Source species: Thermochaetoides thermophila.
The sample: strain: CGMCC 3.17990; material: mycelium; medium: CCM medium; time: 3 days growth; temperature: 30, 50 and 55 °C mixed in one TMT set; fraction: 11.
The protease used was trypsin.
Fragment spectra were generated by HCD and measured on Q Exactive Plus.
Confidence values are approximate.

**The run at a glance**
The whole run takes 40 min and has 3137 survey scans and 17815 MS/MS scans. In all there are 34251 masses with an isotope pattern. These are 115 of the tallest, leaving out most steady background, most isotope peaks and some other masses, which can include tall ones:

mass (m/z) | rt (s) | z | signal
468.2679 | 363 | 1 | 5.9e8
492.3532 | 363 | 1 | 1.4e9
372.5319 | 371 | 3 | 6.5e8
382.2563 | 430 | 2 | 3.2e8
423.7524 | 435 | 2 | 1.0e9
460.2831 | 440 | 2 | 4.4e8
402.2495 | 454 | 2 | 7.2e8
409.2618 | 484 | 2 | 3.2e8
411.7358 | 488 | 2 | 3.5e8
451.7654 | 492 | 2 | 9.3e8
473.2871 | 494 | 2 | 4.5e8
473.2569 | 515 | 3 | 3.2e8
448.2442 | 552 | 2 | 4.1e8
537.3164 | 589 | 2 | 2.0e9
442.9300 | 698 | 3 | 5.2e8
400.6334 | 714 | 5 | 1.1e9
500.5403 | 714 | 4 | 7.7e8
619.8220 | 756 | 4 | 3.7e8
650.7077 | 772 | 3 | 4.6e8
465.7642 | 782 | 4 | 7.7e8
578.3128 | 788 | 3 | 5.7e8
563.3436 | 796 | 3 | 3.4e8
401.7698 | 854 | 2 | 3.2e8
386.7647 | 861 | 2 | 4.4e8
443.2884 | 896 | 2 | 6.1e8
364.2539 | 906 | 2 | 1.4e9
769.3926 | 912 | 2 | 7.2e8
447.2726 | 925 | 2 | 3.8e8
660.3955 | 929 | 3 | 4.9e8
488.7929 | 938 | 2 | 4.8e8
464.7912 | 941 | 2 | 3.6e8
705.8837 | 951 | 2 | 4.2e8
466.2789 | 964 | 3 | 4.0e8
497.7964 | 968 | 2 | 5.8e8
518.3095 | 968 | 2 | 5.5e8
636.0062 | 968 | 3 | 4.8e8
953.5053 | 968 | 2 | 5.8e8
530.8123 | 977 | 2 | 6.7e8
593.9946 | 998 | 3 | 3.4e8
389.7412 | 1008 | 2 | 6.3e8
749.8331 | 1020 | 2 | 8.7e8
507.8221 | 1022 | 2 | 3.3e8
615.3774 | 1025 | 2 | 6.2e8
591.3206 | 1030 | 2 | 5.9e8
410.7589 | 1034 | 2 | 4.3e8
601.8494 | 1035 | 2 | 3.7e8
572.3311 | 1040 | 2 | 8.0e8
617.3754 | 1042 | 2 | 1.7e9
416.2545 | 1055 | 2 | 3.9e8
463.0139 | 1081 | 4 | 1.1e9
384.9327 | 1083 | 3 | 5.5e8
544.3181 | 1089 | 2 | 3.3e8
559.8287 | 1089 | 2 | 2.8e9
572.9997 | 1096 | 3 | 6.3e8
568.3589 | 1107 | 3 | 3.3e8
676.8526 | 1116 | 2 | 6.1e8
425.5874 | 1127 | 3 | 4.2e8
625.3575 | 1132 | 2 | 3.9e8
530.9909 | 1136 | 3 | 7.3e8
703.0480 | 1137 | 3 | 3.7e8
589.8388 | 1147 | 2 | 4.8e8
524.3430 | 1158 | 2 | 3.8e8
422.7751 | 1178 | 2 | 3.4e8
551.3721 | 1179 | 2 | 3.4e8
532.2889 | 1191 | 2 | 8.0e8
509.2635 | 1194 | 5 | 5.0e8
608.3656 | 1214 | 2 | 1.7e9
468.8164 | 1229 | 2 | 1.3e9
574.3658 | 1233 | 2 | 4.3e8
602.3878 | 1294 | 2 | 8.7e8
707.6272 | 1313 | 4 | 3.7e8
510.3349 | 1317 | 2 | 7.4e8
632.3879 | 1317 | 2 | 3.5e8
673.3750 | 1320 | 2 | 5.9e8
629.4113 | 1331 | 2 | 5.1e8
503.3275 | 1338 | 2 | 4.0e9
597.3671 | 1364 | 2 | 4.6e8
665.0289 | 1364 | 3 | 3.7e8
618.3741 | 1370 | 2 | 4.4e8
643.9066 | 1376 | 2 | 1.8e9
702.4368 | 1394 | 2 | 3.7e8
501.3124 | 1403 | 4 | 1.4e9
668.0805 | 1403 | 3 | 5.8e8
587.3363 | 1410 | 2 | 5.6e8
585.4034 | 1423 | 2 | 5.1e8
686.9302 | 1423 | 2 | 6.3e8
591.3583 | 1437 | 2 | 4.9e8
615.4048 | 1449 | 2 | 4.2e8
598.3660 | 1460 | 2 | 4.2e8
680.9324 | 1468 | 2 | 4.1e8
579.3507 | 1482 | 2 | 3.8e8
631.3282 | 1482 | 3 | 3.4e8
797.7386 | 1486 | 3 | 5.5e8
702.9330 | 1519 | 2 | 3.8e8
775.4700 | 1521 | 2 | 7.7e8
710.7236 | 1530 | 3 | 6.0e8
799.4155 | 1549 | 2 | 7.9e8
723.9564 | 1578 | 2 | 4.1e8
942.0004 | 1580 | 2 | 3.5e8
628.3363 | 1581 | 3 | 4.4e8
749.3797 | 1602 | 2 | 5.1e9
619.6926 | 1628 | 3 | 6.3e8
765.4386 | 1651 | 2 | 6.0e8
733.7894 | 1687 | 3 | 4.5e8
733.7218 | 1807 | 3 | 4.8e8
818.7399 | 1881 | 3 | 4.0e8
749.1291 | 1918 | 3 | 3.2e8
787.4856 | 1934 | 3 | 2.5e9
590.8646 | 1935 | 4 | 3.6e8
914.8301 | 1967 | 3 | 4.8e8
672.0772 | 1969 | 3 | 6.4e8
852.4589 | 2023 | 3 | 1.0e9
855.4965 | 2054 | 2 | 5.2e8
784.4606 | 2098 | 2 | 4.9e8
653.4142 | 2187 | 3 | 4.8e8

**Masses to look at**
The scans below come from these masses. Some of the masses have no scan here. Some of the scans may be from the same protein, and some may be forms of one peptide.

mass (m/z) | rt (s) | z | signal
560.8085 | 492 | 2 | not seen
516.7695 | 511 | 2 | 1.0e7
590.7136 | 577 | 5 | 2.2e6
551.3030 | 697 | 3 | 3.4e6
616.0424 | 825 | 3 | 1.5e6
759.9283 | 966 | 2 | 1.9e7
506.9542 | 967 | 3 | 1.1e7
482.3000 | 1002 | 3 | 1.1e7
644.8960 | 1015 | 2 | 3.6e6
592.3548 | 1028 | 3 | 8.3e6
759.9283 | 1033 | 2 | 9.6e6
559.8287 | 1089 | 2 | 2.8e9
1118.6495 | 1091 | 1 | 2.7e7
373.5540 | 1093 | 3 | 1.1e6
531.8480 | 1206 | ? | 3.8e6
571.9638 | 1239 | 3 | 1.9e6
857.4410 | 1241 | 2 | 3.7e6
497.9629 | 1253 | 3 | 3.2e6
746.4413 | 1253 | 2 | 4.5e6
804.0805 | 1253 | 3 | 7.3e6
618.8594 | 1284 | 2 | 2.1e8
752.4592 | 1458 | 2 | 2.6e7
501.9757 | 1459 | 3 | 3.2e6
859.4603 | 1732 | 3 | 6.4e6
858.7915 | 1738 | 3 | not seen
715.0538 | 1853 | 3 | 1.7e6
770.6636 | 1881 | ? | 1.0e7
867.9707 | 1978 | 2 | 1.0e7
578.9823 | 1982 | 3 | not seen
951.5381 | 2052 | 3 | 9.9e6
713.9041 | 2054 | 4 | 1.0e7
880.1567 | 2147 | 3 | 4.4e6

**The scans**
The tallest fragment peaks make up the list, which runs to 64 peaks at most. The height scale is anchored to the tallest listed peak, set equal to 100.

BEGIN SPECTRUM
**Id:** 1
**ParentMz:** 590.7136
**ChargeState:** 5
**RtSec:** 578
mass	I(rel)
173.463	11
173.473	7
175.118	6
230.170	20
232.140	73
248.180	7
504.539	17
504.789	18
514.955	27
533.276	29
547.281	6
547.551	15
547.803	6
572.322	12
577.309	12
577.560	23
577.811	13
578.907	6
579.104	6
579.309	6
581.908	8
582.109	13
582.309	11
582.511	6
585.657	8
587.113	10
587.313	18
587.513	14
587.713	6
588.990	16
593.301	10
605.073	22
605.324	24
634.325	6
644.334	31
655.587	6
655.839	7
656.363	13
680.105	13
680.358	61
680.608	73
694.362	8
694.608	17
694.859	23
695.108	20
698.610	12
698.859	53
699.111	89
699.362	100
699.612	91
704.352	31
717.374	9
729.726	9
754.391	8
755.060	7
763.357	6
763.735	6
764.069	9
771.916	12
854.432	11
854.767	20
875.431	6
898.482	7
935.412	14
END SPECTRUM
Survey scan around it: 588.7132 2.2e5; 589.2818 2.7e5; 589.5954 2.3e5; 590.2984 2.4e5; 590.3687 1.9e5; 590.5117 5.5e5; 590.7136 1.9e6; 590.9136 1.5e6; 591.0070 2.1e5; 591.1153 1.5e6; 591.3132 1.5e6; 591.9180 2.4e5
Suggested sequence: [TMT6plex]-TSDTEGDK[TMT6plex]DK[TMT6plex]PSSNRPSLDGR
Certainty: 0.99
From: Putative lipid-binding protein (CTHT_0056130, G0SC68, Chaetomium thermophilum)
Fragment matches:
ion	m/z
y1	175.12
y2	232.14
y5	547.28
y6	644.33
y11^2+	593.30
y12^3+	514.96
y16^3+	729.73
b3	533.28
b4	634.33
b5	763.36
b7	935.41
b9^2+	704.35
b10^3+	588.99
b14^3+	717.37
precursor-H2O^5+	587.11
precursor-NH3^5+	587.31
cleaved tag	230.17
precursor-NH3^5+ isotope	587.51
precursor-NH3^5+ 2nd isotope	587.71

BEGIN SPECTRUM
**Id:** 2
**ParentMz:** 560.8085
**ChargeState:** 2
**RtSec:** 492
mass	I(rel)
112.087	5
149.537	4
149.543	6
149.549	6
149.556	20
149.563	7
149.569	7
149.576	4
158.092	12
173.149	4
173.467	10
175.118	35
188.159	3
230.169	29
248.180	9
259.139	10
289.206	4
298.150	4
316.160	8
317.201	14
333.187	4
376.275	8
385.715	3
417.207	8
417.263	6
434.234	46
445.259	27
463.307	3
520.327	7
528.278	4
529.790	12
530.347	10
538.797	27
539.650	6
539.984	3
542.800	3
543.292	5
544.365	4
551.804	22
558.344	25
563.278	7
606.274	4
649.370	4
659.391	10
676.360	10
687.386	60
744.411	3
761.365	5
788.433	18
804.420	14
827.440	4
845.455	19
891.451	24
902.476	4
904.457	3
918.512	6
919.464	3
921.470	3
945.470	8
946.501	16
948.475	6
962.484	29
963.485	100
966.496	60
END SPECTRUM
Suggested sequence: [TMT6plex]-SQIETGTR
Certainty: 0.99
From: FAD-binding PCMH-type domain-containing protein (CTHT_0069200, G0SH96, Chaetomium thermophilum)
Fragment matches:
ion	m/z
y1	175.12
y3	333.19
y4	434.23
y5	563.28
y6	676.36
y7	804.42
b1	317.20
b2	445.26
b3	558.34
b4	687.39
b5	788.43
b6	845.46
b7	946.50
y1-NH3	158.09
y2-NH3	259.14
y3-NH3	316.16
y4-NH3	417.21
b6-H2O	827.44
a1	289.21
a2	417.26
a3	530.35
a4	659.39
a7	918.51
precursor-H2O^2+	551.80
Imm-R-NH3	112.09
cleaved tag	230.17

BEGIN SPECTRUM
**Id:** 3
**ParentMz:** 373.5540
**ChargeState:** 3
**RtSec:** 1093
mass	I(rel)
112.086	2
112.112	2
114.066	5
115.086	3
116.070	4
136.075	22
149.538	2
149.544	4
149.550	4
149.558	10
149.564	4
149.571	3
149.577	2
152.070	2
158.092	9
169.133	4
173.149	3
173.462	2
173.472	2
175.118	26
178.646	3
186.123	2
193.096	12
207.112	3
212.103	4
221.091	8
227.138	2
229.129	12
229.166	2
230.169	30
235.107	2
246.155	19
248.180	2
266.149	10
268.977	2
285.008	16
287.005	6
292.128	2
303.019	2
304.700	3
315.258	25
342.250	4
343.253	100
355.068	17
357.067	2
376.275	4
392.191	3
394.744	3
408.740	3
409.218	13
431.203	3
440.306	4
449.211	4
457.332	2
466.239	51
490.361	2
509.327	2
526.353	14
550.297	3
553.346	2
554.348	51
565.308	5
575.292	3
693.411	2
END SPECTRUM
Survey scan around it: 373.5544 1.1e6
Suggested sequence: [TMT6plex]-LPNVGYAR
Certainty: 0.99
From: Bys1 family protein (CTHT_0027570, G0S763, Chaetomium thermophilum)
Fragment matches:
ion	m/z
y1	175.12
y2	246.16
y3	409.22
y4	466.24
y5	565.31
b1	343.25
b2	440.31
b3	554.35
y1-NH3	158.09
y2-NH3	229.13
y3-NH3	392.19
y4-NH3	449.21
b5-NH3	693.41
a1	315.26
a3	526.35
GY-CO internal	193.10
YA-CO internal	207.11
PN internal	212.10
GY internal	221.09
YA internal	235.11
GYA internal	292.13
Imm-R-NH3	112.09
Imm-Y	136.08
cleaved tag	230.17

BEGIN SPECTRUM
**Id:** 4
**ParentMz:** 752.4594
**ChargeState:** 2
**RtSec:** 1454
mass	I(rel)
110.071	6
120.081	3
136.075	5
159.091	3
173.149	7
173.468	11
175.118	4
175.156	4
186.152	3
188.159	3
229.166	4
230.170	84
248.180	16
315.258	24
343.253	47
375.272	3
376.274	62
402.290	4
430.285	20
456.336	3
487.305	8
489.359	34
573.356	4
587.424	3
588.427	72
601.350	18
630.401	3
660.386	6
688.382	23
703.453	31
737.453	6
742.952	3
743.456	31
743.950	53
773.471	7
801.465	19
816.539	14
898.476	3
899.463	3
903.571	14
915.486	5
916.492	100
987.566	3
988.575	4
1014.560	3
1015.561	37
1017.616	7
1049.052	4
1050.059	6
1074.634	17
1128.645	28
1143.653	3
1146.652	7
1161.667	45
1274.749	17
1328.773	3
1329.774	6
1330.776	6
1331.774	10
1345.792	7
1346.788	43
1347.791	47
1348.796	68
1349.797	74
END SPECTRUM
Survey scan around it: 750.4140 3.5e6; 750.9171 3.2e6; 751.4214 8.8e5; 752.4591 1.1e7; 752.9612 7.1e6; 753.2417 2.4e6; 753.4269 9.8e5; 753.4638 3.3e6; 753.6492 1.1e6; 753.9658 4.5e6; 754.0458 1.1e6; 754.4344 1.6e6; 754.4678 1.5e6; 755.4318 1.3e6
Suggested sequence: [TMT6plex]-LSGNSIDVLK[TMT6plex]
Certainty: 0.99
From: Putative lipid-binding protein (CTHT_0056130, G0SC68, Chaetomium thermophilum)
Fragment matches:
ion	m/z
y1	376.27
y2	489.36
y3	588.43
y4	703.45
y5	816.54
y6	903.57
y7	1017.62
y8	1074.63
y9	1161.67
b1	343.25
b2	430.29
b3	487.31
b4	601.35
b5	688.38
b6	801.47
b7	916.49
b8	1015.56
b9	1128.65
y9-H2O	1143.65
b7-H2O	898.48
b7-NH3	899.46
a1	315.26
a2	402.29
a4	573.36
a5	660.39
a6	773.47
a8	987.57
precursor-H2O^2+	743.46
precursor-NH3^2+	743.95
cleaved tag	230.17

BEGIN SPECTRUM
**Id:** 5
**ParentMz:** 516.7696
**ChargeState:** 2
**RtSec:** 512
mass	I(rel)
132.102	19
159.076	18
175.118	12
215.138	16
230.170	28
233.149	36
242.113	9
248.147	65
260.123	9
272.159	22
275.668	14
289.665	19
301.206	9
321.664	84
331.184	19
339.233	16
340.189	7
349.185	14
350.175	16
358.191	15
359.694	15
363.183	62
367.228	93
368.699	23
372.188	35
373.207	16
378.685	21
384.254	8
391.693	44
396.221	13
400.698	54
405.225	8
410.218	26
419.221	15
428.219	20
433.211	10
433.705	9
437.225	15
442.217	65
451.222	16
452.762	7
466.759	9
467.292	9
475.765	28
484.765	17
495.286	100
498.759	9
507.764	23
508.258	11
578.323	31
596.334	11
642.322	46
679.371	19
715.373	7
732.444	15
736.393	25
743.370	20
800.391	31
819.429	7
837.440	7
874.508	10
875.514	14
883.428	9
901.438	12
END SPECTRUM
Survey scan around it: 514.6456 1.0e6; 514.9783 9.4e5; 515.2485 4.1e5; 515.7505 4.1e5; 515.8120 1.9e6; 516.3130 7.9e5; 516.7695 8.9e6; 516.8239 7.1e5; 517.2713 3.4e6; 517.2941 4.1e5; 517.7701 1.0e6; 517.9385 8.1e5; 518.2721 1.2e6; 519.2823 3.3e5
Suggested sequence: [TMT6plex]-HQM[Oxidation]TGTL
Certainty: 0.99
From: Putative 37S ribosomal protein (CTHT_0066870, G0SGM5, Chaetomium thermophilum)
Fragment matches:
ion	m/z
y1	132.10
y2	233.15
b1	367.23
b2	495.29
b3	642.32
b4	743.37
b4^2+	372.19
b5	800.39
b5^2+	400.70
b6	901.44
b6^2+	451.22
y2-H2O	215.14
y3-H2O	272.16
y4-H2O	373.21
b3-CH4SO	578.32
b4-CH4SO	679.37
b4-H2O^2+	363.18
b5-CH4SO	736.39
b5-H2O^2+	391.69
b6-CH4SO	837.44
b6-H2O	883.43
b6-H2O^2+	442.22
a1	339.23
a2	467.29
a4	715.37
precursor-H2O^2+	507.76
precursor-NH3^2+	508.26
TG internal	159.08
TGT-H2O internal	242.11
TGT internal	260.12
cleaved tag	230.17

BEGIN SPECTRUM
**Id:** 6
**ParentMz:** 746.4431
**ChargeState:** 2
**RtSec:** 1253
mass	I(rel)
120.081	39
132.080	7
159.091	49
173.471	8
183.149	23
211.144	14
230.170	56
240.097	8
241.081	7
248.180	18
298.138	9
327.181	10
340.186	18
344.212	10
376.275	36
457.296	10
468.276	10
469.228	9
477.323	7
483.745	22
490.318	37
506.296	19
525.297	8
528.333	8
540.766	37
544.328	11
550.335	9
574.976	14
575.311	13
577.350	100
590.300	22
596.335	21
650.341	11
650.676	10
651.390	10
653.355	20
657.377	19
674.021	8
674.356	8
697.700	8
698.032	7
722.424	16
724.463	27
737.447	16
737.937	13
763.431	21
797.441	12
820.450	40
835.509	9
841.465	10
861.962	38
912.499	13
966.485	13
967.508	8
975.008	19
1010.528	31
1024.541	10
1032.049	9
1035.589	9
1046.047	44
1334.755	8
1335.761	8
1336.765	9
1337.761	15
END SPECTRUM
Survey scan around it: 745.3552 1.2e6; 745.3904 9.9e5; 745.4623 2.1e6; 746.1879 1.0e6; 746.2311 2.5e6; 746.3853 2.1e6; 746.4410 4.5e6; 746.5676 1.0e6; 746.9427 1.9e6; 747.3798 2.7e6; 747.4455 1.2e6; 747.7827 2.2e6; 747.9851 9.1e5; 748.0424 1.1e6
Suggested sequence: [TMT6plex]-NLAEIATSSK[TMT6plex]
Certainty: 0.90
From: Iron-sulfur clusters transporter ATM1, mitochondrial (CTHT_0050000, G0SBE6, Chaetomium thermophilum)
Fragment matches:
ion	m/z
y1	376.28
y3	550.34
y4	651.39
y5	722.42
y6	835.51
y8	1035.59
b1	344.21
b2	457.30
b3	528.33
b4	657.38
precursor-NH3^2+	737.94
cleaved tag	230.17

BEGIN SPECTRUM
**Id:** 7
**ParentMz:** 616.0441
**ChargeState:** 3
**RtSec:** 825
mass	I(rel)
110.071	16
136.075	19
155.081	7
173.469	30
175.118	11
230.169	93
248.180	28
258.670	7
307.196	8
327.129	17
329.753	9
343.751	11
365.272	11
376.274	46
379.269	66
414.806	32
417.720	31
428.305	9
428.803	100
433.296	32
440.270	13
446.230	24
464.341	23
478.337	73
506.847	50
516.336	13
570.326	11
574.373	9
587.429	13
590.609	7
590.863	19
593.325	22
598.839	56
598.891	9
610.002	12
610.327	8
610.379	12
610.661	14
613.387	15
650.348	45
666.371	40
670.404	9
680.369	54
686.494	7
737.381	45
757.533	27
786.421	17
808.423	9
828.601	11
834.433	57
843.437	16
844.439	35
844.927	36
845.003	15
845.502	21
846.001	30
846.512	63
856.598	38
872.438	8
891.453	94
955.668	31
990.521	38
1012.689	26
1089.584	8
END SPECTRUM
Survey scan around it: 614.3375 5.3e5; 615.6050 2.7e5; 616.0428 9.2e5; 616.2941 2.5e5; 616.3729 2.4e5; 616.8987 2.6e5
Suggested sequence: [TMT6plex]-K[TMT6plex]VAVVGPSGC[Carbamidomethyl]GK[TMT6plex]
Certainty: 0.99
From: Iron-sulfur clusters transporter ATM1, mitochondrial (CTHT_0050000, G0SBE6, Chaetomium thermophilum)
Fragment matches:
ion	m/z
y1	376.27
y2	433.30
y3	593.33
y4	650.35
y5	737.38
y6	834.43
y6^2+	417.72
y7	891.45
y7^2+	446.23
y8	990.52
y9	1089.58
b1	587.43
b2	686.49
b2^2+	343.75
b3	757.53
b3^2+	379.27
b4	856.60
b4^2+	428.80
b5	955.67
b5^2+	478.34
b6	1012.69
b6^2+	506.85
b8^2+	598.89
a4	828.60
GP internal	155.08
cleaved tag	230.17

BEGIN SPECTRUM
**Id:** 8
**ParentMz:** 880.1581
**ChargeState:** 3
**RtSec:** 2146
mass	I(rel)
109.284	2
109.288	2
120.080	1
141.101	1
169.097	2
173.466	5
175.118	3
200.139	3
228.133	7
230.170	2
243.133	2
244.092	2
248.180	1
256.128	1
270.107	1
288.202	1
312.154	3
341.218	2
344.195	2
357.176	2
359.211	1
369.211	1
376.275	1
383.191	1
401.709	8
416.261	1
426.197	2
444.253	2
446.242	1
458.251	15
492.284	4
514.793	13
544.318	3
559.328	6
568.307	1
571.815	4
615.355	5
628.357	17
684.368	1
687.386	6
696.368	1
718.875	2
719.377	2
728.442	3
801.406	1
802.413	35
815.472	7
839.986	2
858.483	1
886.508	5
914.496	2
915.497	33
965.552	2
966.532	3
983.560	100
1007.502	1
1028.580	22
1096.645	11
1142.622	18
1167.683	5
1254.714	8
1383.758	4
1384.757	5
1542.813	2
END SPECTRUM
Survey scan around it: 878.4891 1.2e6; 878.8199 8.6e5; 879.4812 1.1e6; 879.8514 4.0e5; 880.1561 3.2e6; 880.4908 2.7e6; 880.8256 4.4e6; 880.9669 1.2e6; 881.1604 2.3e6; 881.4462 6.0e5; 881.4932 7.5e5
Suggested sequence: [TMT6plex]-ESIQDLLNLESALPASLAQQIR
Certainty: 0.99
From: DUF676 domain-containing protein (CTHT_0042740, G0SAL8, Chaetomium thermophilum)
Fragment matches:
ion	m/z
y1	175.12
y2	288.20
y3	416.26
y4	544.32
y5	615.36
y6	728.44
y7	815.47
y8	886.51
y9	983.56
y9^2+	492.28
y10	1096.65
y11	1167.68
y12	1254.71
y13	1383.76
b1	359.21
b2	446.24
b3	559.33
b4	687.39
b5	802.41
b6	915.50
b7	1028.58
b8	1142.62
b10	1384.76
b12	1542.81
y9-H2O	965.55
y9-NH3	966.53
PA-CO internal	141.10
PA internal	169.10
LN-CO internal	200.14
LN internal	228.13
LE internal	243.13
QD internal	244.09
PAS internal	256.13
LLN internal	341.22
IQD internal	357.18
SALP internal	369.21
PASLAQ internal	568.31
cleaved tag	230.17

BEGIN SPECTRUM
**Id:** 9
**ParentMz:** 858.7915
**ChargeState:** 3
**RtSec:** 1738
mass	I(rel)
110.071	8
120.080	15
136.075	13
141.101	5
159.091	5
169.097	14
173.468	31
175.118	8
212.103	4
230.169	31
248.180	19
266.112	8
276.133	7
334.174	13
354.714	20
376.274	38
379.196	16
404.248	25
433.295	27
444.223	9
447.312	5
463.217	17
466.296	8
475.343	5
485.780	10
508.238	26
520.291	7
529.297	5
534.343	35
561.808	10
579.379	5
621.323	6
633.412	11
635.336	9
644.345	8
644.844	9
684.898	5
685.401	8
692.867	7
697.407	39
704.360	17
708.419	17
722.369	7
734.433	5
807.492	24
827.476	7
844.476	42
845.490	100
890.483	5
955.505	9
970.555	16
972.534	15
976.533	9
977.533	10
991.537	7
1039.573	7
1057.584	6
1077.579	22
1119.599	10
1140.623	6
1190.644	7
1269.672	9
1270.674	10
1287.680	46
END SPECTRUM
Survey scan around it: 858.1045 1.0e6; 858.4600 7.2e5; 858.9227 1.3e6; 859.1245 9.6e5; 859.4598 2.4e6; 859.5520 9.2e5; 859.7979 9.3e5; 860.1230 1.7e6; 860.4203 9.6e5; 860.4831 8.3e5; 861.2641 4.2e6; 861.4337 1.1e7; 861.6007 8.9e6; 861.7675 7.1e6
Suggested sequence: [TMT6plex]-VHLEVYSTEPAFQFYTGK[TMT6plex]
Certainty: 0.99
From: Putative carbohydrate binding protein (CTHT_0019080, G0S2Z5, Chaetomium thermophilum)
Fragment matches:
ion	m/z
y1	376.27
y2	433.30
y3	534.34
y4	697.41
y5	844.48
y6	972.53
y7	1119.60
y8	1190.64
b2	466.30
b3	579.38
b4	708.42
b4^2+	354.71
b5	807.49
b5^2+	404.25
b6	970.56
b6^2+	485.78
b7	1057.58
b7^2+	529.30
b9	1287.68
b9^2+	644.35
b10^2+	692.87
y6-NH3	955.51
y9-NH3	1270.67
b7-H2O	1039.57
b7-H2O^2+	520.29
b8-H2O	1140.62
b9-H2O	1269.67
b9-H2O^2+	635.34
PA-CO internal	141.10
PA internal	169.10
FQ internal	276.13
PAFQ internal	444.22
Imm-H	110.07
Imm-F	120.08
Imm-Y	136.08
cleaved tag	230.17
b9^2+ isotope	644.84

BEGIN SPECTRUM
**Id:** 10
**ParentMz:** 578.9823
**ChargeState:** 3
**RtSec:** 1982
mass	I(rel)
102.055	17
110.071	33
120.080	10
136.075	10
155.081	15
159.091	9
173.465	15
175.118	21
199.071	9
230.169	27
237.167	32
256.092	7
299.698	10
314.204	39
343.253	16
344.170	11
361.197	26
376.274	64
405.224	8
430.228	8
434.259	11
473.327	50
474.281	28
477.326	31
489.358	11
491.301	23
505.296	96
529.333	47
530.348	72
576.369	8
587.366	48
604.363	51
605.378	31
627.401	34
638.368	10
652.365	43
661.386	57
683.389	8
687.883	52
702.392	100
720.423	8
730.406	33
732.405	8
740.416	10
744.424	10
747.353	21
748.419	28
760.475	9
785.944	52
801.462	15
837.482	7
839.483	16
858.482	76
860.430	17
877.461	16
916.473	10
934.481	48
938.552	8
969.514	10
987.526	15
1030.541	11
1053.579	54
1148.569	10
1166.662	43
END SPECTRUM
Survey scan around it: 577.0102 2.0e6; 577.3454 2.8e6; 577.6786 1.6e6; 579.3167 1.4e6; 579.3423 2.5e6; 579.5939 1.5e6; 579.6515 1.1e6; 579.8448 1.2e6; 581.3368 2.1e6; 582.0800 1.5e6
Suggested sequence: [TMT6plex]-FGAVGSEGVDLLWR
Certainty: 0.99
From: Protein kinase domain-containing protein (CTHT_0061570, G0SFC6, Chaetomium thermophilum)
Fragment matches:
ion	m/z
y1	175.12
y2	361.20
y3	474.28
y4	587.37
y5	702.39
y6	801.46
y7	858.48
y8	987.53
b2	434.26
b3	505.30
b4	604.36
b5	661.39
b6	748.42
b7	877.46
b8	934.48
b10	1148.57
y2-NH3	344.17
y8-H2O	969.51
b6-H2O	730.41
b8-H2O	916.47
a4	576.37
a6	720.42
Imm-E	102.06
Imm-F	120.08
Imm-W	159.09
cleaved tag	230.17

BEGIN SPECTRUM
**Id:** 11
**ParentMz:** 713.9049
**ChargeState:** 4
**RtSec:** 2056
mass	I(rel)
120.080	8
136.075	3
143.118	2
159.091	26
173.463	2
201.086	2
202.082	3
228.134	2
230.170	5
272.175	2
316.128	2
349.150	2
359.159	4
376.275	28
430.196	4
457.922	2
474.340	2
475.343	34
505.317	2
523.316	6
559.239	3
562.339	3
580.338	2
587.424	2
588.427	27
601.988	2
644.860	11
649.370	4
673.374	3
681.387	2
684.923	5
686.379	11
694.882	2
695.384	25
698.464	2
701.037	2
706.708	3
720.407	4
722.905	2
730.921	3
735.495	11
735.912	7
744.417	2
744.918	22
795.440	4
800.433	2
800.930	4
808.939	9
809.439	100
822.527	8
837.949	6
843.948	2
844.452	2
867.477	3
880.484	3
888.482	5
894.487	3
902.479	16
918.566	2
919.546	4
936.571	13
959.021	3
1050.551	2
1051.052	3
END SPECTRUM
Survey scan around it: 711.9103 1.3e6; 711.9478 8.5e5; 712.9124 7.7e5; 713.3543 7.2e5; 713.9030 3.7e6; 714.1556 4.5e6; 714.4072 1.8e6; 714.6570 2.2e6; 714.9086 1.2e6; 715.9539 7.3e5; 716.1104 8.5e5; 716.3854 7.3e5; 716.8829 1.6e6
Suggested sequence: [TMT6plex]-K[TMT6plex]LETDNETVEWINSFLVK[TMT6plex]
Certainty: 0.99
From: Putative lipid-binding protein (CTHT_0056130, G0SC68, Chaetomium thermophilum)
Fragment matches:
ion	m/z
y1	376.28
y2	475.34
y3	588.43
y4	735.50
y5	822.53
y6	936.57
b1	587.42
b5^2+	523.32
b6^2+	580.34
b7^2+	644.86
b8^2+	695.38
b9^2+	744.92
b10^2+	809.44
b11^2+	902.48
b12^2+	959.02
y6-H2O	918.57
y6-NH3	919.55
b8-H2O^2+	686.38
b9-H2O^2+	735.91
b10-H2O^2+	800.43
b10-NH3^2+	800.93
b14-H2O^2+	1050.55
b14-NH3^2+	1051.05
NS internal	202.08
IN internal	228.13
EW internal	316.13
NSF internal	349.15
Imm-F	120.08
Imm-W	159.09
cleaved tag	230.17

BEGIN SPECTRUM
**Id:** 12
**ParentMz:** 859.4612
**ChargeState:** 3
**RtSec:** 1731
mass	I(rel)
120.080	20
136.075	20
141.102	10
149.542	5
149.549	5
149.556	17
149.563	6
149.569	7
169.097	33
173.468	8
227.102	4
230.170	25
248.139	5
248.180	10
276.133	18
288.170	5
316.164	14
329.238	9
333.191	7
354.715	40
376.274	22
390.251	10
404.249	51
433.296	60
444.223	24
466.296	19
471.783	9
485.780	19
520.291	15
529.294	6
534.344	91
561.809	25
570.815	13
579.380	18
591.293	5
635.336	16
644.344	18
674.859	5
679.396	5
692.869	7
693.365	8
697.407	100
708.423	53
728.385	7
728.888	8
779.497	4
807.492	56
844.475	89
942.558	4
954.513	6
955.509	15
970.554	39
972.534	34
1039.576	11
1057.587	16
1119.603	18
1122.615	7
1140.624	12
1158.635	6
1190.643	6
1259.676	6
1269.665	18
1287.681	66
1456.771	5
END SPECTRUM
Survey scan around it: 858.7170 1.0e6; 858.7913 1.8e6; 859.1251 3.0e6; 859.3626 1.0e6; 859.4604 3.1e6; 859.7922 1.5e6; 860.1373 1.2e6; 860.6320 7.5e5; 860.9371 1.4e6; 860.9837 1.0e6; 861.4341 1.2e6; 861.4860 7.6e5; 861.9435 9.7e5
Suggested sequence: [TMT6plex]-VHLEVYSTEPAFQFYTGK[TMT6plex] as its M+2 isotope
Certainty: 0.99
From: Putative carbohydrate binding protein (CTHT_0019080, G0S2Z5, Chaetomium thermophilum)
Fragment matches:
ion	m/z
y1	376.27
y2	433.30
y3	534.34
y4	697.41
y5	844.48
y6	972.53
y7	1119.60
y8	1190.64
b1	329.24
b2	466.30
b3	579.38
b4	708.42
b4^2+	354.72
b5	807.49
b5^2+	404.25
b6	970.55
b6^2+	485.78
b7	1057.59
b7^2+	529.29
b8	1158.64
b9	1287.68
b9^2+	644.34
b10^2+	692.87
b11^2+	728.39
y4-H2O	679.40
y6-NH3	955.51
b7-H2O	1039.58
b7-H2O^2+	520.29
b8-H2O	1140.62
b8-H2O^2+	570.82
b9-H2O	1269.67
b9-H2O^2+	635.34
a5	779.50
a6	942.56
a9	1259.68
PA-CO internal	141.10
PA internal	169.10
EP internal	227.10
FQ-CO internal	248.14
FQ internal	276.13
PAF internal	316.16
PAFQ internal	444.22
PAFQF internal	591.29
Imm-F	120.08
Imm-Y	136.08
cleaved tag	230.17
b10^2+ isotope	693.37
b11^2+ isotope	728.89

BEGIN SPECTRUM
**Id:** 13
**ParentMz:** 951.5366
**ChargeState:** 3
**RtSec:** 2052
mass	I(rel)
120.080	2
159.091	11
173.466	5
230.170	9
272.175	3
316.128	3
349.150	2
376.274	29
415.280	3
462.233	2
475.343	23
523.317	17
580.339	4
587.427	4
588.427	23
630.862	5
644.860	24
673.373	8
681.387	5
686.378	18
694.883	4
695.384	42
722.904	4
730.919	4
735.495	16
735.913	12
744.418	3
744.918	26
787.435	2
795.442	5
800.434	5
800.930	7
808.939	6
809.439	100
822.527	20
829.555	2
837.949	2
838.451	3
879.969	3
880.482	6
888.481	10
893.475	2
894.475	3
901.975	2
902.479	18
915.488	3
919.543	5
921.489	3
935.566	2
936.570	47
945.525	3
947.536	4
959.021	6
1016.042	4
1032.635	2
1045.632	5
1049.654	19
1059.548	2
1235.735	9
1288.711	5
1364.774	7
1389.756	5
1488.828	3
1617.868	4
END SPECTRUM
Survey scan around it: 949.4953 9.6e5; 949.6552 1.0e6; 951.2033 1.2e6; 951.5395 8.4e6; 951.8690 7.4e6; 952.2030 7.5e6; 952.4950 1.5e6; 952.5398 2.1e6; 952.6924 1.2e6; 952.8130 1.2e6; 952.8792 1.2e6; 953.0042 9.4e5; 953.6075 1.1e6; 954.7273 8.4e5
The same neutral mass as scan 11, in a different charge state and at about the same time. Recurring here: that scan's b11^2+, b12^2+, y1, y2, y3, y4, y5 and y6.
Suggested sequence: [TMT6plex]-K[TMT6plex]LETDNETVEWINSFLVK[TMT6plex]
Certainty: 0.99
From: Putative lipid-binding protein (CTHT_0056130, G0SC68, Chaetomium thermophilum)
Fragment matches:
ion	m/z
y1	376.27
y2	475.34
y3	588.43
y4	735.50
y5	822.53
y6	936.57
y7	1049.65
y8	1235.74
y9	1364.77
b1	587.43
b3	829.56
b3^2+	415.28
b5	1045.63
b5^2+	523.32
b6^2+	580.34
b7	1288.71
b7^2+	644.86
b8	1389.76
b8^2+	695.38
b9	1488.83
b9^2+	744.92
b10	1617.87
b10^2+	809.44
b11^2+	902.48
b12^2+	959.02
b13^2+	1016.04
b14^2+	1059.55
y6-NH3	919.54
y7-NH3	1032.64
b8-H2O^2+	686.38
b9-H2O^2+	735.91
b10-H2O^2+	800.43
b10-NH3^2+	800.93
b11-H2O^2+	893.48
precursor-H2O^3+	945.53
EW internal	316.13
NSF internal	349.15
INSF internal	462.23
Imm-F	120.08
Imm-W	159.09
cleaved tag	230.17

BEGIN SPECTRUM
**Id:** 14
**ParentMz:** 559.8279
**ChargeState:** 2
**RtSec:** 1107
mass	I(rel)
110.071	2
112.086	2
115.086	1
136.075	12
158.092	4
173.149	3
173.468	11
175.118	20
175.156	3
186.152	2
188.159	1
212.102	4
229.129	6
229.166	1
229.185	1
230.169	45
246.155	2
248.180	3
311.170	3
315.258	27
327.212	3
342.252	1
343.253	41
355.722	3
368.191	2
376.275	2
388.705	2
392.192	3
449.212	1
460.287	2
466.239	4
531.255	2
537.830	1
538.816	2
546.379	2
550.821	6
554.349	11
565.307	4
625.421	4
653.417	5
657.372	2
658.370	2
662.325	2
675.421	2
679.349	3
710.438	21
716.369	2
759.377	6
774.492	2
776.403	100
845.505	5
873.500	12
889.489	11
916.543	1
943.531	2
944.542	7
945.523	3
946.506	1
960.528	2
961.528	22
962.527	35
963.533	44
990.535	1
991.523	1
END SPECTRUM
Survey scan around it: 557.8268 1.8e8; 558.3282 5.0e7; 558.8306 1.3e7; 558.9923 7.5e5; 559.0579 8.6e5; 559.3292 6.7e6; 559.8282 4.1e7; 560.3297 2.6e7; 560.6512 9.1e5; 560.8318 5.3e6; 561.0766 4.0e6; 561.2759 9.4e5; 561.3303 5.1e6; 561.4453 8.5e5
The same neutral mass as scan 3, in a different charge state and at about the same time. The peaks in common include that scan's b1, b3, y1, y2, y4 and y5.
Suggested sequence: [TMT6plex]-LPNVGYAR
Certainty: 0.99
From: Bys1 family protein (CTHT_0027570, G0S763, Chaetomium thermophilum)
Fragment matches:
ion	m/z
y1	175.12
y2	246.16
y4	466.24
y5	565.31
y6	679.35
y7	776.40
y7^2+	388.71
b1	343.25
b3	554.35
b4	653.42
b5	710.44
b6	873.50
b7	944.54
y1-NH3	158.09
y2-NH3	229.13
y3-NH3	392.19
y4-NH3	449.21
y6-NH3	662.33
y7-NH3	759.38
a1	315.26
a4	625.42
a6	845.51
a7	916.54
precursor-H2O^2+	550.82
PN internal	212.10
PNV internal	311.17
PNVG internal	368.19
PNVGY internal	531.26
Imm-R-NH3	112.09
Imm-Y	136.08
cleaved tag	230.17

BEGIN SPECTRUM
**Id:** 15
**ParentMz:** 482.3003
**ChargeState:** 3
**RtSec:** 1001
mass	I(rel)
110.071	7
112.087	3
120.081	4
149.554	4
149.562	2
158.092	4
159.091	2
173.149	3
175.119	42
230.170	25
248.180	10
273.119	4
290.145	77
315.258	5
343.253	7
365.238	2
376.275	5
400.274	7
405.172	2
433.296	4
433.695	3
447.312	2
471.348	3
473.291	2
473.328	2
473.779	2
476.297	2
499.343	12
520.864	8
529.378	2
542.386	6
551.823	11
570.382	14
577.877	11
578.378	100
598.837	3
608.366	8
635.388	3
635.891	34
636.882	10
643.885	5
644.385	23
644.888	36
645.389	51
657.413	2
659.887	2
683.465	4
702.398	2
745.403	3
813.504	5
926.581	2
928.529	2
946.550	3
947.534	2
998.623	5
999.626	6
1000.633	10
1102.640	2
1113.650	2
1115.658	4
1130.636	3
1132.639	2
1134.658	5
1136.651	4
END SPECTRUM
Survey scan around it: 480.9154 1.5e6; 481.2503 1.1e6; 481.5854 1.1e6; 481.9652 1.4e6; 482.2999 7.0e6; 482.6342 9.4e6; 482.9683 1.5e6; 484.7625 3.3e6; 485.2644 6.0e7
Suggested sequence: [TMT6plex]-LGVAIK[TMT6plex]DDR
Certainty: 0.99
From: Putative lipid-binding protein (CTHT_0056130, G0SC68, Chaetomium thermophilum)
Fragment matches:
ion	m/z
y1	175.12
y2	290.15
y3	405.17
y6	946.55
y6^2+	473.78
y8	1102.64
y8^2+	551.82
b1	343.25
b2	400.27
b3	499.34
b4	570.38
b5	683.47
b6^2+	520.86
b7^2+	578.38
b8^2+	635.89
y1-NH3	158.09
y2-NH3	273.12
y4-NH3	745.40
a1	315.26
a3	471.35
a4	542.39
precursor-H2O^3+	476.30
K[TMT6plex]D internal	473.29
AIK[TMT6plex]D internal	657.41
Imm-R-NH3	112.09
cleaved tag	230.17

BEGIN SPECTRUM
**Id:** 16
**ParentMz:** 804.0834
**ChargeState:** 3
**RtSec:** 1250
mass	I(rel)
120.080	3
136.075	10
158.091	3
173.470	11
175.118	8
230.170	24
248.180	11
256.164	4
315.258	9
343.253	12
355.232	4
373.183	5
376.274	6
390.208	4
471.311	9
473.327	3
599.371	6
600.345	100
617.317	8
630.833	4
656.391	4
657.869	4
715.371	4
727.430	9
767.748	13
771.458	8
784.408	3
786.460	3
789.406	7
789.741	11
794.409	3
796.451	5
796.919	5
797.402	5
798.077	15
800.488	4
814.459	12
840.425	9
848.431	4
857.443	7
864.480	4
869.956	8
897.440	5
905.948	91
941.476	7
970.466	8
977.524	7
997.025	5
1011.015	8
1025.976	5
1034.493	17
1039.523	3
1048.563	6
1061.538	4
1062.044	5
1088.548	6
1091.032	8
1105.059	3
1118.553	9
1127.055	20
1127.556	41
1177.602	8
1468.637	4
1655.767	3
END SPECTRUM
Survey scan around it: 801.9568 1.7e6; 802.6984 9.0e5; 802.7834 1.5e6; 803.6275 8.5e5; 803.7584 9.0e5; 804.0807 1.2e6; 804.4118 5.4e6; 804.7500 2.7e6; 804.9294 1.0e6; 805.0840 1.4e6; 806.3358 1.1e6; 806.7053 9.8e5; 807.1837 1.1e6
Suggested sequence: [TMT6plex]-LQQGASYAEQFSRDPITGGR
Certainty: 0.99
From: Bys1 family protein (CTHT_0027570, G0S763, Chaetomium thermophilum)
Fragment matches:
ion	m/z
y1	175.12
y4	390.21
y6	600.35
y7	715.37
y11^2+	617.32
y18^2+	970.47
y19^2+	1034.49
b1	343.25
b2	471.31
b3	599.37
b4	656.39
b5	727.43
b6	814.46
b7	977.52
b8	1048.56
b9	1177.60
b13^2+	848.43
b14^2+	905.95
b16^2+	1011.02
b17^2+	1061.54
b19^2+	1118.55
y1-NH3	158.09
y4-NH3	373.18
y9-NH3	941.48
y10-NH3	1088.55
y19-NH3^2+	1025.98
b6-H2O	796.45
b14-NH3^2+	897.44
a1	315.26
a6	786.46
precursor-H2O^3+	798.08
Imm-F	120.08
Imm-Y	136.08
cleaved tag	230.17
b17^2+ isotope	1062.04

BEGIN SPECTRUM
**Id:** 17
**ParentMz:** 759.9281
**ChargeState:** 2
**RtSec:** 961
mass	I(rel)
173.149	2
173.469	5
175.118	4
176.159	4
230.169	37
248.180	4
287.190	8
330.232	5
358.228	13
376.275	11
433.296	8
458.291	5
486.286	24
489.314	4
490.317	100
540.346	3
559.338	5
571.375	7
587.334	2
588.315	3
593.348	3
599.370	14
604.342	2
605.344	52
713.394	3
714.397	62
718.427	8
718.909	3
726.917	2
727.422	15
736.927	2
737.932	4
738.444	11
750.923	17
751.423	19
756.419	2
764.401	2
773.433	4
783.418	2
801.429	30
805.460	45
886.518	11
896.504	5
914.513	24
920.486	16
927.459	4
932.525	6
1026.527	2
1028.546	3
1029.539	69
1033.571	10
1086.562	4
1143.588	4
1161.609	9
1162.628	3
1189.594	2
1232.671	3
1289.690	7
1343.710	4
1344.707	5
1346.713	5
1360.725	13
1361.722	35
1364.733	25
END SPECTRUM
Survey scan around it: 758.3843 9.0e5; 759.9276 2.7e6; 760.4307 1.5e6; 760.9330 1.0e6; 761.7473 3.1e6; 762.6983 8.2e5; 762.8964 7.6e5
Suggested sequence: [TMT6plex]-GAQLDSIN[Deamidated]GGK[TMT6plex]
Certainty: 0.99
From: Putative carbohydrate binding protein (CTHT_0019080, G0S2Z5, Chaetomium thermophilum)
Fragment matches:
ion	m/z
y1	376.28
y2	433.30
y3	490.32
y4	605.34
y5	718.43
y6	805.46
y7	920.49
y8	1033.57
y10	1232.67
b1	287.19
b2	358.23
b3	486.29
b4	599.37
b5	714.40
b6	801.43
b7	914.51
b8	1029.54
b9	1086.56
b10	1143.59
y4-H2O	587.33
y4-NH3	588.32
b6-H2O	783.42
b7-H2O	896.50
a2	330.23
a3	458.29
a4	571.38
a6	773.43
a7	886.52
precursor-H2O^2+	750.92
cleaved tag	230.17
precursor-H2O^2+ isotope	751.42

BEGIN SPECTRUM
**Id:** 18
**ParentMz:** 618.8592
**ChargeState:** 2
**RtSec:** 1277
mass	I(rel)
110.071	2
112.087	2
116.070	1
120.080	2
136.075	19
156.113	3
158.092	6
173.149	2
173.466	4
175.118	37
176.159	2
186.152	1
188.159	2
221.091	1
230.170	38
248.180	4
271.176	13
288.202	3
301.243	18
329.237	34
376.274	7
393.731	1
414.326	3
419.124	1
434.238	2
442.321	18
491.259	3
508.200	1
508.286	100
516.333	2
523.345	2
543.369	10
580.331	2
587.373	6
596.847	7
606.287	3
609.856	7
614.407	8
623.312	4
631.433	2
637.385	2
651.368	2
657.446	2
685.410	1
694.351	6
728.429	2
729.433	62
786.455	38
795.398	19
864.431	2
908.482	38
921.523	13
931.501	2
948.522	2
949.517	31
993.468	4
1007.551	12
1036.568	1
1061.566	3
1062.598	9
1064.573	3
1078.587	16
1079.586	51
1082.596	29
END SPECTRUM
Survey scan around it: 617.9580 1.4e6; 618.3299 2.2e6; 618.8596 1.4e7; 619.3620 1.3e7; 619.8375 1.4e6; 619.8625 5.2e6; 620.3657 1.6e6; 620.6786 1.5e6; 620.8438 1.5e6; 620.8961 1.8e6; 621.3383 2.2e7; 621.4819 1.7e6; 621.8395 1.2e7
Suggested sequence: [TMT6plex]-VITADGYLR
Certainty: 0.99
From: FAD-binding PCMH-type domain-containing protein (CTHT_0069200, G0SH96, Chaetomium thermophilum)
Fragment matches:
ion	m/z
y1	175.12
y2	288.20
y4	508.29
y5	623.31
y6	694.35
y7	795.40
y8	908.48
b1	329.24
b2	442.32
b3	543.37
b4	614.41
b5	729.43
b6	786.46
b7	949.52
b8	1062.60
y1-NH3	158.09
y2-NH3	271.18
y3-NH3	434.24
y4-NH3	491.26
y5-NH3	606.29
b7-H2O	931.50
a1	301.24
a2	414.33
a7	921.52
precursor-H2O^2+	609.86
GY internal	221.09
Imm-R-NH3	112.09
Imm-Y	136.08
cleaved tag	230.17

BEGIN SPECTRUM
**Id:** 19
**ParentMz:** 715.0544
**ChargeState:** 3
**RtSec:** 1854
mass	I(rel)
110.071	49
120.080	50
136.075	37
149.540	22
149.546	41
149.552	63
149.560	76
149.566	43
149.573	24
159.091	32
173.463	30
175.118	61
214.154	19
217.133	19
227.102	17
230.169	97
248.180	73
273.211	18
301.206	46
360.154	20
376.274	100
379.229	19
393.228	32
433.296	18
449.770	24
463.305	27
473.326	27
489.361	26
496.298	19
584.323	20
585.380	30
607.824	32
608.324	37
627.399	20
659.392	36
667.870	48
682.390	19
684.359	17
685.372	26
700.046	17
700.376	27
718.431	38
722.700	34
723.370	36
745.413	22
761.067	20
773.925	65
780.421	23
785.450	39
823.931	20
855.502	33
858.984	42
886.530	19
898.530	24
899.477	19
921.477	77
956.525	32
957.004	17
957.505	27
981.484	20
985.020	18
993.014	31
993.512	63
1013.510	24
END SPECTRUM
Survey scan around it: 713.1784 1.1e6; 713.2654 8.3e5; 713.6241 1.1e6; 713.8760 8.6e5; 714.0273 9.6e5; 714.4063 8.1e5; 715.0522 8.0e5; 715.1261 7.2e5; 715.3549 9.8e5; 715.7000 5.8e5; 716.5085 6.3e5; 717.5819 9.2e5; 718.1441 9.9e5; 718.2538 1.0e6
Suggested sequence: no reliable match

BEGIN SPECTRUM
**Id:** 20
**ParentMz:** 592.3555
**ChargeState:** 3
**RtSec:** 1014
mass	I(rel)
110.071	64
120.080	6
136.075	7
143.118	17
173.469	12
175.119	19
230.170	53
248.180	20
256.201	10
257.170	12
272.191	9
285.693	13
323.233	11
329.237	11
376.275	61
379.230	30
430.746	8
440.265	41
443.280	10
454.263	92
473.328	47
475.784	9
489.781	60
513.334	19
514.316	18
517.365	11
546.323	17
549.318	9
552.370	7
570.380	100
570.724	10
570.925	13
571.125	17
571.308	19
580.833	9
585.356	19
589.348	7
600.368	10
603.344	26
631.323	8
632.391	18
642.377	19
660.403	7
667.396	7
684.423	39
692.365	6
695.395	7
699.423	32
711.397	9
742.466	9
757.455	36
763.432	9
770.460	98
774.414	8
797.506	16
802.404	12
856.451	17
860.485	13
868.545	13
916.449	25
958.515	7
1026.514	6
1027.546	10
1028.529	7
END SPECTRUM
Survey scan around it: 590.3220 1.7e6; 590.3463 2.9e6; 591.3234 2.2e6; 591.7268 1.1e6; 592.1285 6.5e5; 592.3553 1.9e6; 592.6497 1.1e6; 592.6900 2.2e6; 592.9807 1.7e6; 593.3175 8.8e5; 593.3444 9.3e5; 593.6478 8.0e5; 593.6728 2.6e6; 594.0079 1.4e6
Suggested sequence: [TMT6plex]-VLEQAHALNPPK[TMT6plex]
Certainty: 0.99
From: FAD-binding PCMH-type domain-containing protein (CTHT_0069200, G0SH96, Chaetomium thermophilum)
Fragment matches:
ion	m/z
y1	376.28
y2	473.33
y3	570.38
y3^2+	285.69
y4	684.42
y5	797.51
y6	868.55
b1	329.24
b4	699.42
b5	770.46
b6^2+	454.26
b7^2+	489.78
b8^2+	546.32
b9^2+	603.34
y3-H2O	552.37
y4-NH3	667.40
a5	742.47
Imm-H	110.07
cleaved tag	230.17

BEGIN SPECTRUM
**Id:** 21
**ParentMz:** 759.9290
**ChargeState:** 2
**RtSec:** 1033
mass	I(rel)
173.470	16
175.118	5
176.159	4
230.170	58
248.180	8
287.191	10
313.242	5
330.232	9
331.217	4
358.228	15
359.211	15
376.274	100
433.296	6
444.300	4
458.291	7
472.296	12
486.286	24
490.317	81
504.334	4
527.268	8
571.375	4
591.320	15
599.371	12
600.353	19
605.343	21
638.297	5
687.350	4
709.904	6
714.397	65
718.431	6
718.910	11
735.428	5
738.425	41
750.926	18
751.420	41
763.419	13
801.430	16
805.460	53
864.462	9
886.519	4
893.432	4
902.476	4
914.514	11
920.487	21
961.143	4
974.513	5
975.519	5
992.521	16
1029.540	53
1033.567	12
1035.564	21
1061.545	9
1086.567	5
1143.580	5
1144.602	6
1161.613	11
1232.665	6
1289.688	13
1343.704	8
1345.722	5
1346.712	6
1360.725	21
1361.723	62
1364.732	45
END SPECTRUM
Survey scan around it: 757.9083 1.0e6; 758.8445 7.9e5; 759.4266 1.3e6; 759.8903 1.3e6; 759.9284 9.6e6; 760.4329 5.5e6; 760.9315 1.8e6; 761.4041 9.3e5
The same precursor as scan 17. The peaks in common include that scan's y2, y3, y4, y5, y6, y7, y8 and y10.
Suggested sequence: [TMT6plex]-GAQLDSIN[Deamidated]GGK[TMT6plex]
Certainty: 0.99
From: Putative carbohydrate binding protein (CTHT_0019080, G0S2Z5, Chaetomium thermophilum)
Fragment matches:
ion	m/z
y1	376.27
y2	433.30
y3	490.32
y4	605.34
y5	718.43
y6	805.46
y7	920.49
y8	1033.57
y10	1232.67
b1	287.19
b2	358.23
b3	486.29
b4	599.37
b5	714.40
b6	801.43
b7	914.51
b8	1029.54
b9	1086.57
b10	1143.58
y7-H2O	902.48
y9-NH3	1144.60
a2	330.23
a3	458.29
a4	571.38
a7	886.52
precursor-H2O^2+	750.93
precursor-NH3^2+	751.42
cleaved tag	230.17

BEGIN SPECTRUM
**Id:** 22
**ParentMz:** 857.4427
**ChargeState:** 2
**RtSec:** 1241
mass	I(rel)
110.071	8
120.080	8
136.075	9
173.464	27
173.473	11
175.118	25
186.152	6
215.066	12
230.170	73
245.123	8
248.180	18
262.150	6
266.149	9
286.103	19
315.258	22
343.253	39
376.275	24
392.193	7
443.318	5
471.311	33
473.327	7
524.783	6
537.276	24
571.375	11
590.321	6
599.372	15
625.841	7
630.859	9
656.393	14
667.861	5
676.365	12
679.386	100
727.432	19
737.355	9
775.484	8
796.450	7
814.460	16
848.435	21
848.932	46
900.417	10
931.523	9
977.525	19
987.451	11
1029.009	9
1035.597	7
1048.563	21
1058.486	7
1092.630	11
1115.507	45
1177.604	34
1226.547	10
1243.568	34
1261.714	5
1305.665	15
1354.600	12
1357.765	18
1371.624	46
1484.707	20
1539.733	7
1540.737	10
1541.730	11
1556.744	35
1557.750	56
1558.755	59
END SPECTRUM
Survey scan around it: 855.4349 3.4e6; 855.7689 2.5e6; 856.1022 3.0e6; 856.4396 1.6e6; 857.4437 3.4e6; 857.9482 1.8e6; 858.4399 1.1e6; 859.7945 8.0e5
Against scan 16, the neutral mass is about 696.36 Da lighter. The peaks in common include that scan's b3, b4, b5, b6, b7, b8, b9 and y1.
Suggested sequence: [TMT6plex]-LQQGASYAEQFSR
Certainty: 0.99
From: Bys1 family protein (CTHT_0027570, G0S763, Chaetomium thermophilum)
Fragment matches:
ion	m/z
y1	175.12
y2	262.15
y4	537.28
y6	737.36
y7	900.42
y8	987.45
y9	1058.49
y10	1115.51
y11	1243.57
y12	1371.62
b1	343.25
b2	471.31
b3	599.37
b4	656.39
b5	727.43
b6	814.46
b7	977.53
b8	1048.56
b9	1177.60
b10	1305.67
y2-NH3	245.12
y3-NH3	392.19
y11-NH3	1226.55
y12-NH3	1354.60
b6-H2O	796.45
a1	315.26
a2	443.32
a3	571.38
precursor-H2O^2+	848.44
precursor-NH3^2+	848.93
Imm-F	120.08
Imm-Y	136.08
cleaved tag	230.17

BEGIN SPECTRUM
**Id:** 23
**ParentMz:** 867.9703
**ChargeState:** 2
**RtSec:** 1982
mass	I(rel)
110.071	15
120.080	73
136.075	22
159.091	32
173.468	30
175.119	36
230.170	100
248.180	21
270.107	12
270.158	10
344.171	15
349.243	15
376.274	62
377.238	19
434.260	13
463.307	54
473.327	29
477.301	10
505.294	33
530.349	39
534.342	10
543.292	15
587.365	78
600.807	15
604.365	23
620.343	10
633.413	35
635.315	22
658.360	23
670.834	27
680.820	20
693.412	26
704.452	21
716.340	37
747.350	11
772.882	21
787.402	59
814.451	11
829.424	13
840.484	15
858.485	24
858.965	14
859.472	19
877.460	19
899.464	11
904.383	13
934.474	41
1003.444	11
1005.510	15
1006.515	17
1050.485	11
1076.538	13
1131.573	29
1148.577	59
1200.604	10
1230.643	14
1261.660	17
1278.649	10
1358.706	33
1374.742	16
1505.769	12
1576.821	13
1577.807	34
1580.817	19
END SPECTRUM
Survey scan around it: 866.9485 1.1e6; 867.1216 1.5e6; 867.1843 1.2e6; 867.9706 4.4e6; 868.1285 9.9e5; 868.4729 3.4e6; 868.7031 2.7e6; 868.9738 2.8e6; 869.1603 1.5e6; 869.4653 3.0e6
Same neutral mass as scan 10, in a different charge state and at about the same time. Recurring here: scan 10's b3, b4, b7, b8, b10, y1, y4 and y7.
Suggested sequence: [TMT6plex]-FGAVGSEGVDLLWR
Certainty: 0.99
From: Protein kinase domain-containing protein (CTHT_0061570, G0SFC6, Chaetomium thermophilum)
Fragment matches:
ion	m/z
y1	175.12
y4	587.37
y7	858.49
y10	1131.57
y11	1230.64
y13	1358.71
b1	377.24
b2	434.26
b3	505.29
b4	604.37
b7	877.46
b8	934.47
b10	1148.58
b11	1261.66
b12	1374.74
y2-NH3	344.17
a1	349.24
a3	477.30
precursor-H2O^2+	858.97
Imm-F	120.08
Imm-W	159.09
cleaved tag	230.17
precursor-H2O^2+ isotope	859.47

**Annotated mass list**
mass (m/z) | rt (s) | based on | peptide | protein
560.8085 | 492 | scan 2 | [TMT6plex]-SQIETGTR | FAD-binding PCMH-type domain-containing protein (G0SH96)
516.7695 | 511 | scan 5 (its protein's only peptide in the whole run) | [TMT6plex]-HQM[Oxidation]TGTL | Putative 37S ribosomal protein (G0SGM5) (rests on one peptide)
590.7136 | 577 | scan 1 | [TMT6plex]-TSDTEGDK[TMT6plex]DK[TMT6plex]PSSNRPSLDGR | Putative lipid-binding protein (G0SC68)
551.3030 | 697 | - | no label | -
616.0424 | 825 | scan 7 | [TMT6plex]-K[TMT6plex]VAVVGPSGC[Carbamidomethyl]GK[TMT6plex] | Iron-sulfur clusters transporter ATM1, mitochondrial (G0SBE6)
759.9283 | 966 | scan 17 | [TMT6plex]-GAQLDSIN[Deamidated]GGK[TMT6plex] | Putative carbohydrate binding protein (G0S2Z5)
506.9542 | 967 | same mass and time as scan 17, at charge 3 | [TMT6plex]-GAQLDSIN[Deamidated]GGK[TMT6plex] | Putative carbohydrate binding protein (G0S2Z5)
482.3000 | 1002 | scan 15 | [TMT6plex]-LGVAIK[TMT6plex]DDR | Putative lipid-binding protein (G0SC68)
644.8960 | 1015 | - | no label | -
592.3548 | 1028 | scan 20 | [TMT6plex]-VLEQAHALNPPK[TMT6plex] | FAD-binding PCMH-type domain-containing protein (G0SH96)
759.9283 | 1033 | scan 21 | [TMT6plex]-GAQLDSIN[Deamidated]GGK[TMT6plex] | Putative carbohydrate binding protein (G0S2Z5)
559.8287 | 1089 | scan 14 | [TMT6plex]-LPNVGYAR | Bys1 family protein (G0S763)
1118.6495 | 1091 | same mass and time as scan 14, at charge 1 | [TMT6plex]-LPNVGYAR | Bys1 family protein (G0S763)
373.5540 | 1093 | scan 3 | [TMT6plex]-LPNVGYAR | Bys1 family protein (G0S763)
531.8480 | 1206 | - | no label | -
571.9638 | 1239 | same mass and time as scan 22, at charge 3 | [TMT6plex]-LQQGASYAEQFSR | Bys1 family protein (G0S763)
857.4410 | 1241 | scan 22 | [TMT6plex]-LQQGASYAEQFSR | Bys1 family protein (G0S763)
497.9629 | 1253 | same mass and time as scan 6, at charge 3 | [TMT6plex]-NLAEIATSSK[TMT6plex] | Iron-sulfur clusters transporter ATM1, mitochondrial (G0SBE6)
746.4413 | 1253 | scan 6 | [TMT6plex]-NLAEIATSSK[TMT6plex] | Iron-sulfur clusters transporter ATM1, mitochondrial (G0SBE6)
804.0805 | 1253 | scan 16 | [TMT6plex]-LQQGASYAEQFSRDPITGGR | Bys1 family protein (G0S763)
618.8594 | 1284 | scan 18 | [TMT6plex]-VITADGYLR | FAD-binding PCMH-type domain-containing protein (G0SH96)
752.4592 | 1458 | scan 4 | [TMT6plex]-LSGNSIDVLK[TMT6plex] | Putative lipid-binding protein (G0SC68)
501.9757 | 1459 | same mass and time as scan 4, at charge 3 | [TMT6plex]-LSGNSIDVLK[TMT6plex] | Putative lipid-binding protein (G0SC68)
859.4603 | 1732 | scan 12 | [TMT6plex]-VHLEVYSTEPAFQFYTGK[TMT6plex] as its M+2 isotope | Putative carbohydrate binding protein (G0S2Z5)
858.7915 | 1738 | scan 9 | [TMT6plex]-VHLEVYSTEPAFQFYTGK[TMT6plex] | Putative carbohydrate binding protein (G0S2Z5)
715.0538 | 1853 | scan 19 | no label | -
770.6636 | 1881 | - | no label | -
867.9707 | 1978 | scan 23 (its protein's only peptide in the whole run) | [TMT6plex]-FGAVGSEGVDLLWR | Protein kinase domain-containing protein (G0SFC6) (rests on one peptide)
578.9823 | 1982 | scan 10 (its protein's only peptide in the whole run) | [TMT6plex]-FGAVGSEGVDLLWR | Protein kinase domain-containing protein (G0SFC6) (rests on one peptide)
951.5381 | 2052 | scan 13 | [TMT6plex]-K[TMT6plex]LETDNETVEWINSFLVK[TMT6plex] | Putative lipid-binding protein (G0SC68)
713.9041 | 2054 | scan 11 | [TMT6plex]-K[TMT6plex]LETDNETVEWINSFLVK[TMT6plex] | Putative lipid-binding protein (G0SC68)
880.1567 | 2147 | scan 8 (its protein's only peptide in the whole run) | [TMT6plex]-ESIQDLLNLESALPASLAQQIR | DUF676 domain-containing protein (G0SAL8) (rests on one peptide)

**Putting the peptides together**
- Scans 1, 4, 11, 13 and 15: 4 peptides of Putative lipid-binding protein (CTHT_0056130, G0SC68, Chaetomium thermophilum). These scans cover residues 218-235, 649-657, 882-902 and 1042-1051 of its 1993 residues.
- Scans 2, 18 and 20: 3 peptides of FAD-binding PCMH-type domain-containing protein (CTHT_0069200, G0SH96, Chaetomium thermophilum). These scans cover residues 230-241, 282-290 and 591-598 of its 603 residues.
- Scans 3, 14, 16 and 22: 3 peptides of Bys1 family protein (CTHT_0027570, G0S763, Chaetomium thermophilum). These scans cover residues 17-24 and 48-67 of its 155 residues.
- Scans 6 and 7: 2 peptides of Iron-sulfur clusters transporter ATM1, mitochondrial (CTHT_0050000, G0SBE6, Chaetomium thermophilum). These scans cover residues 51-60 and 469-480 of its 700 residues.
- Scans 9, 12, 17 and 21: 2 peptides of Putative carbohydrate binding protein (CTHT_0019080, G0S2Z5, Chaetomium thermophilum). These scans cover residues 56-66 and 266-283 of its 341 residues.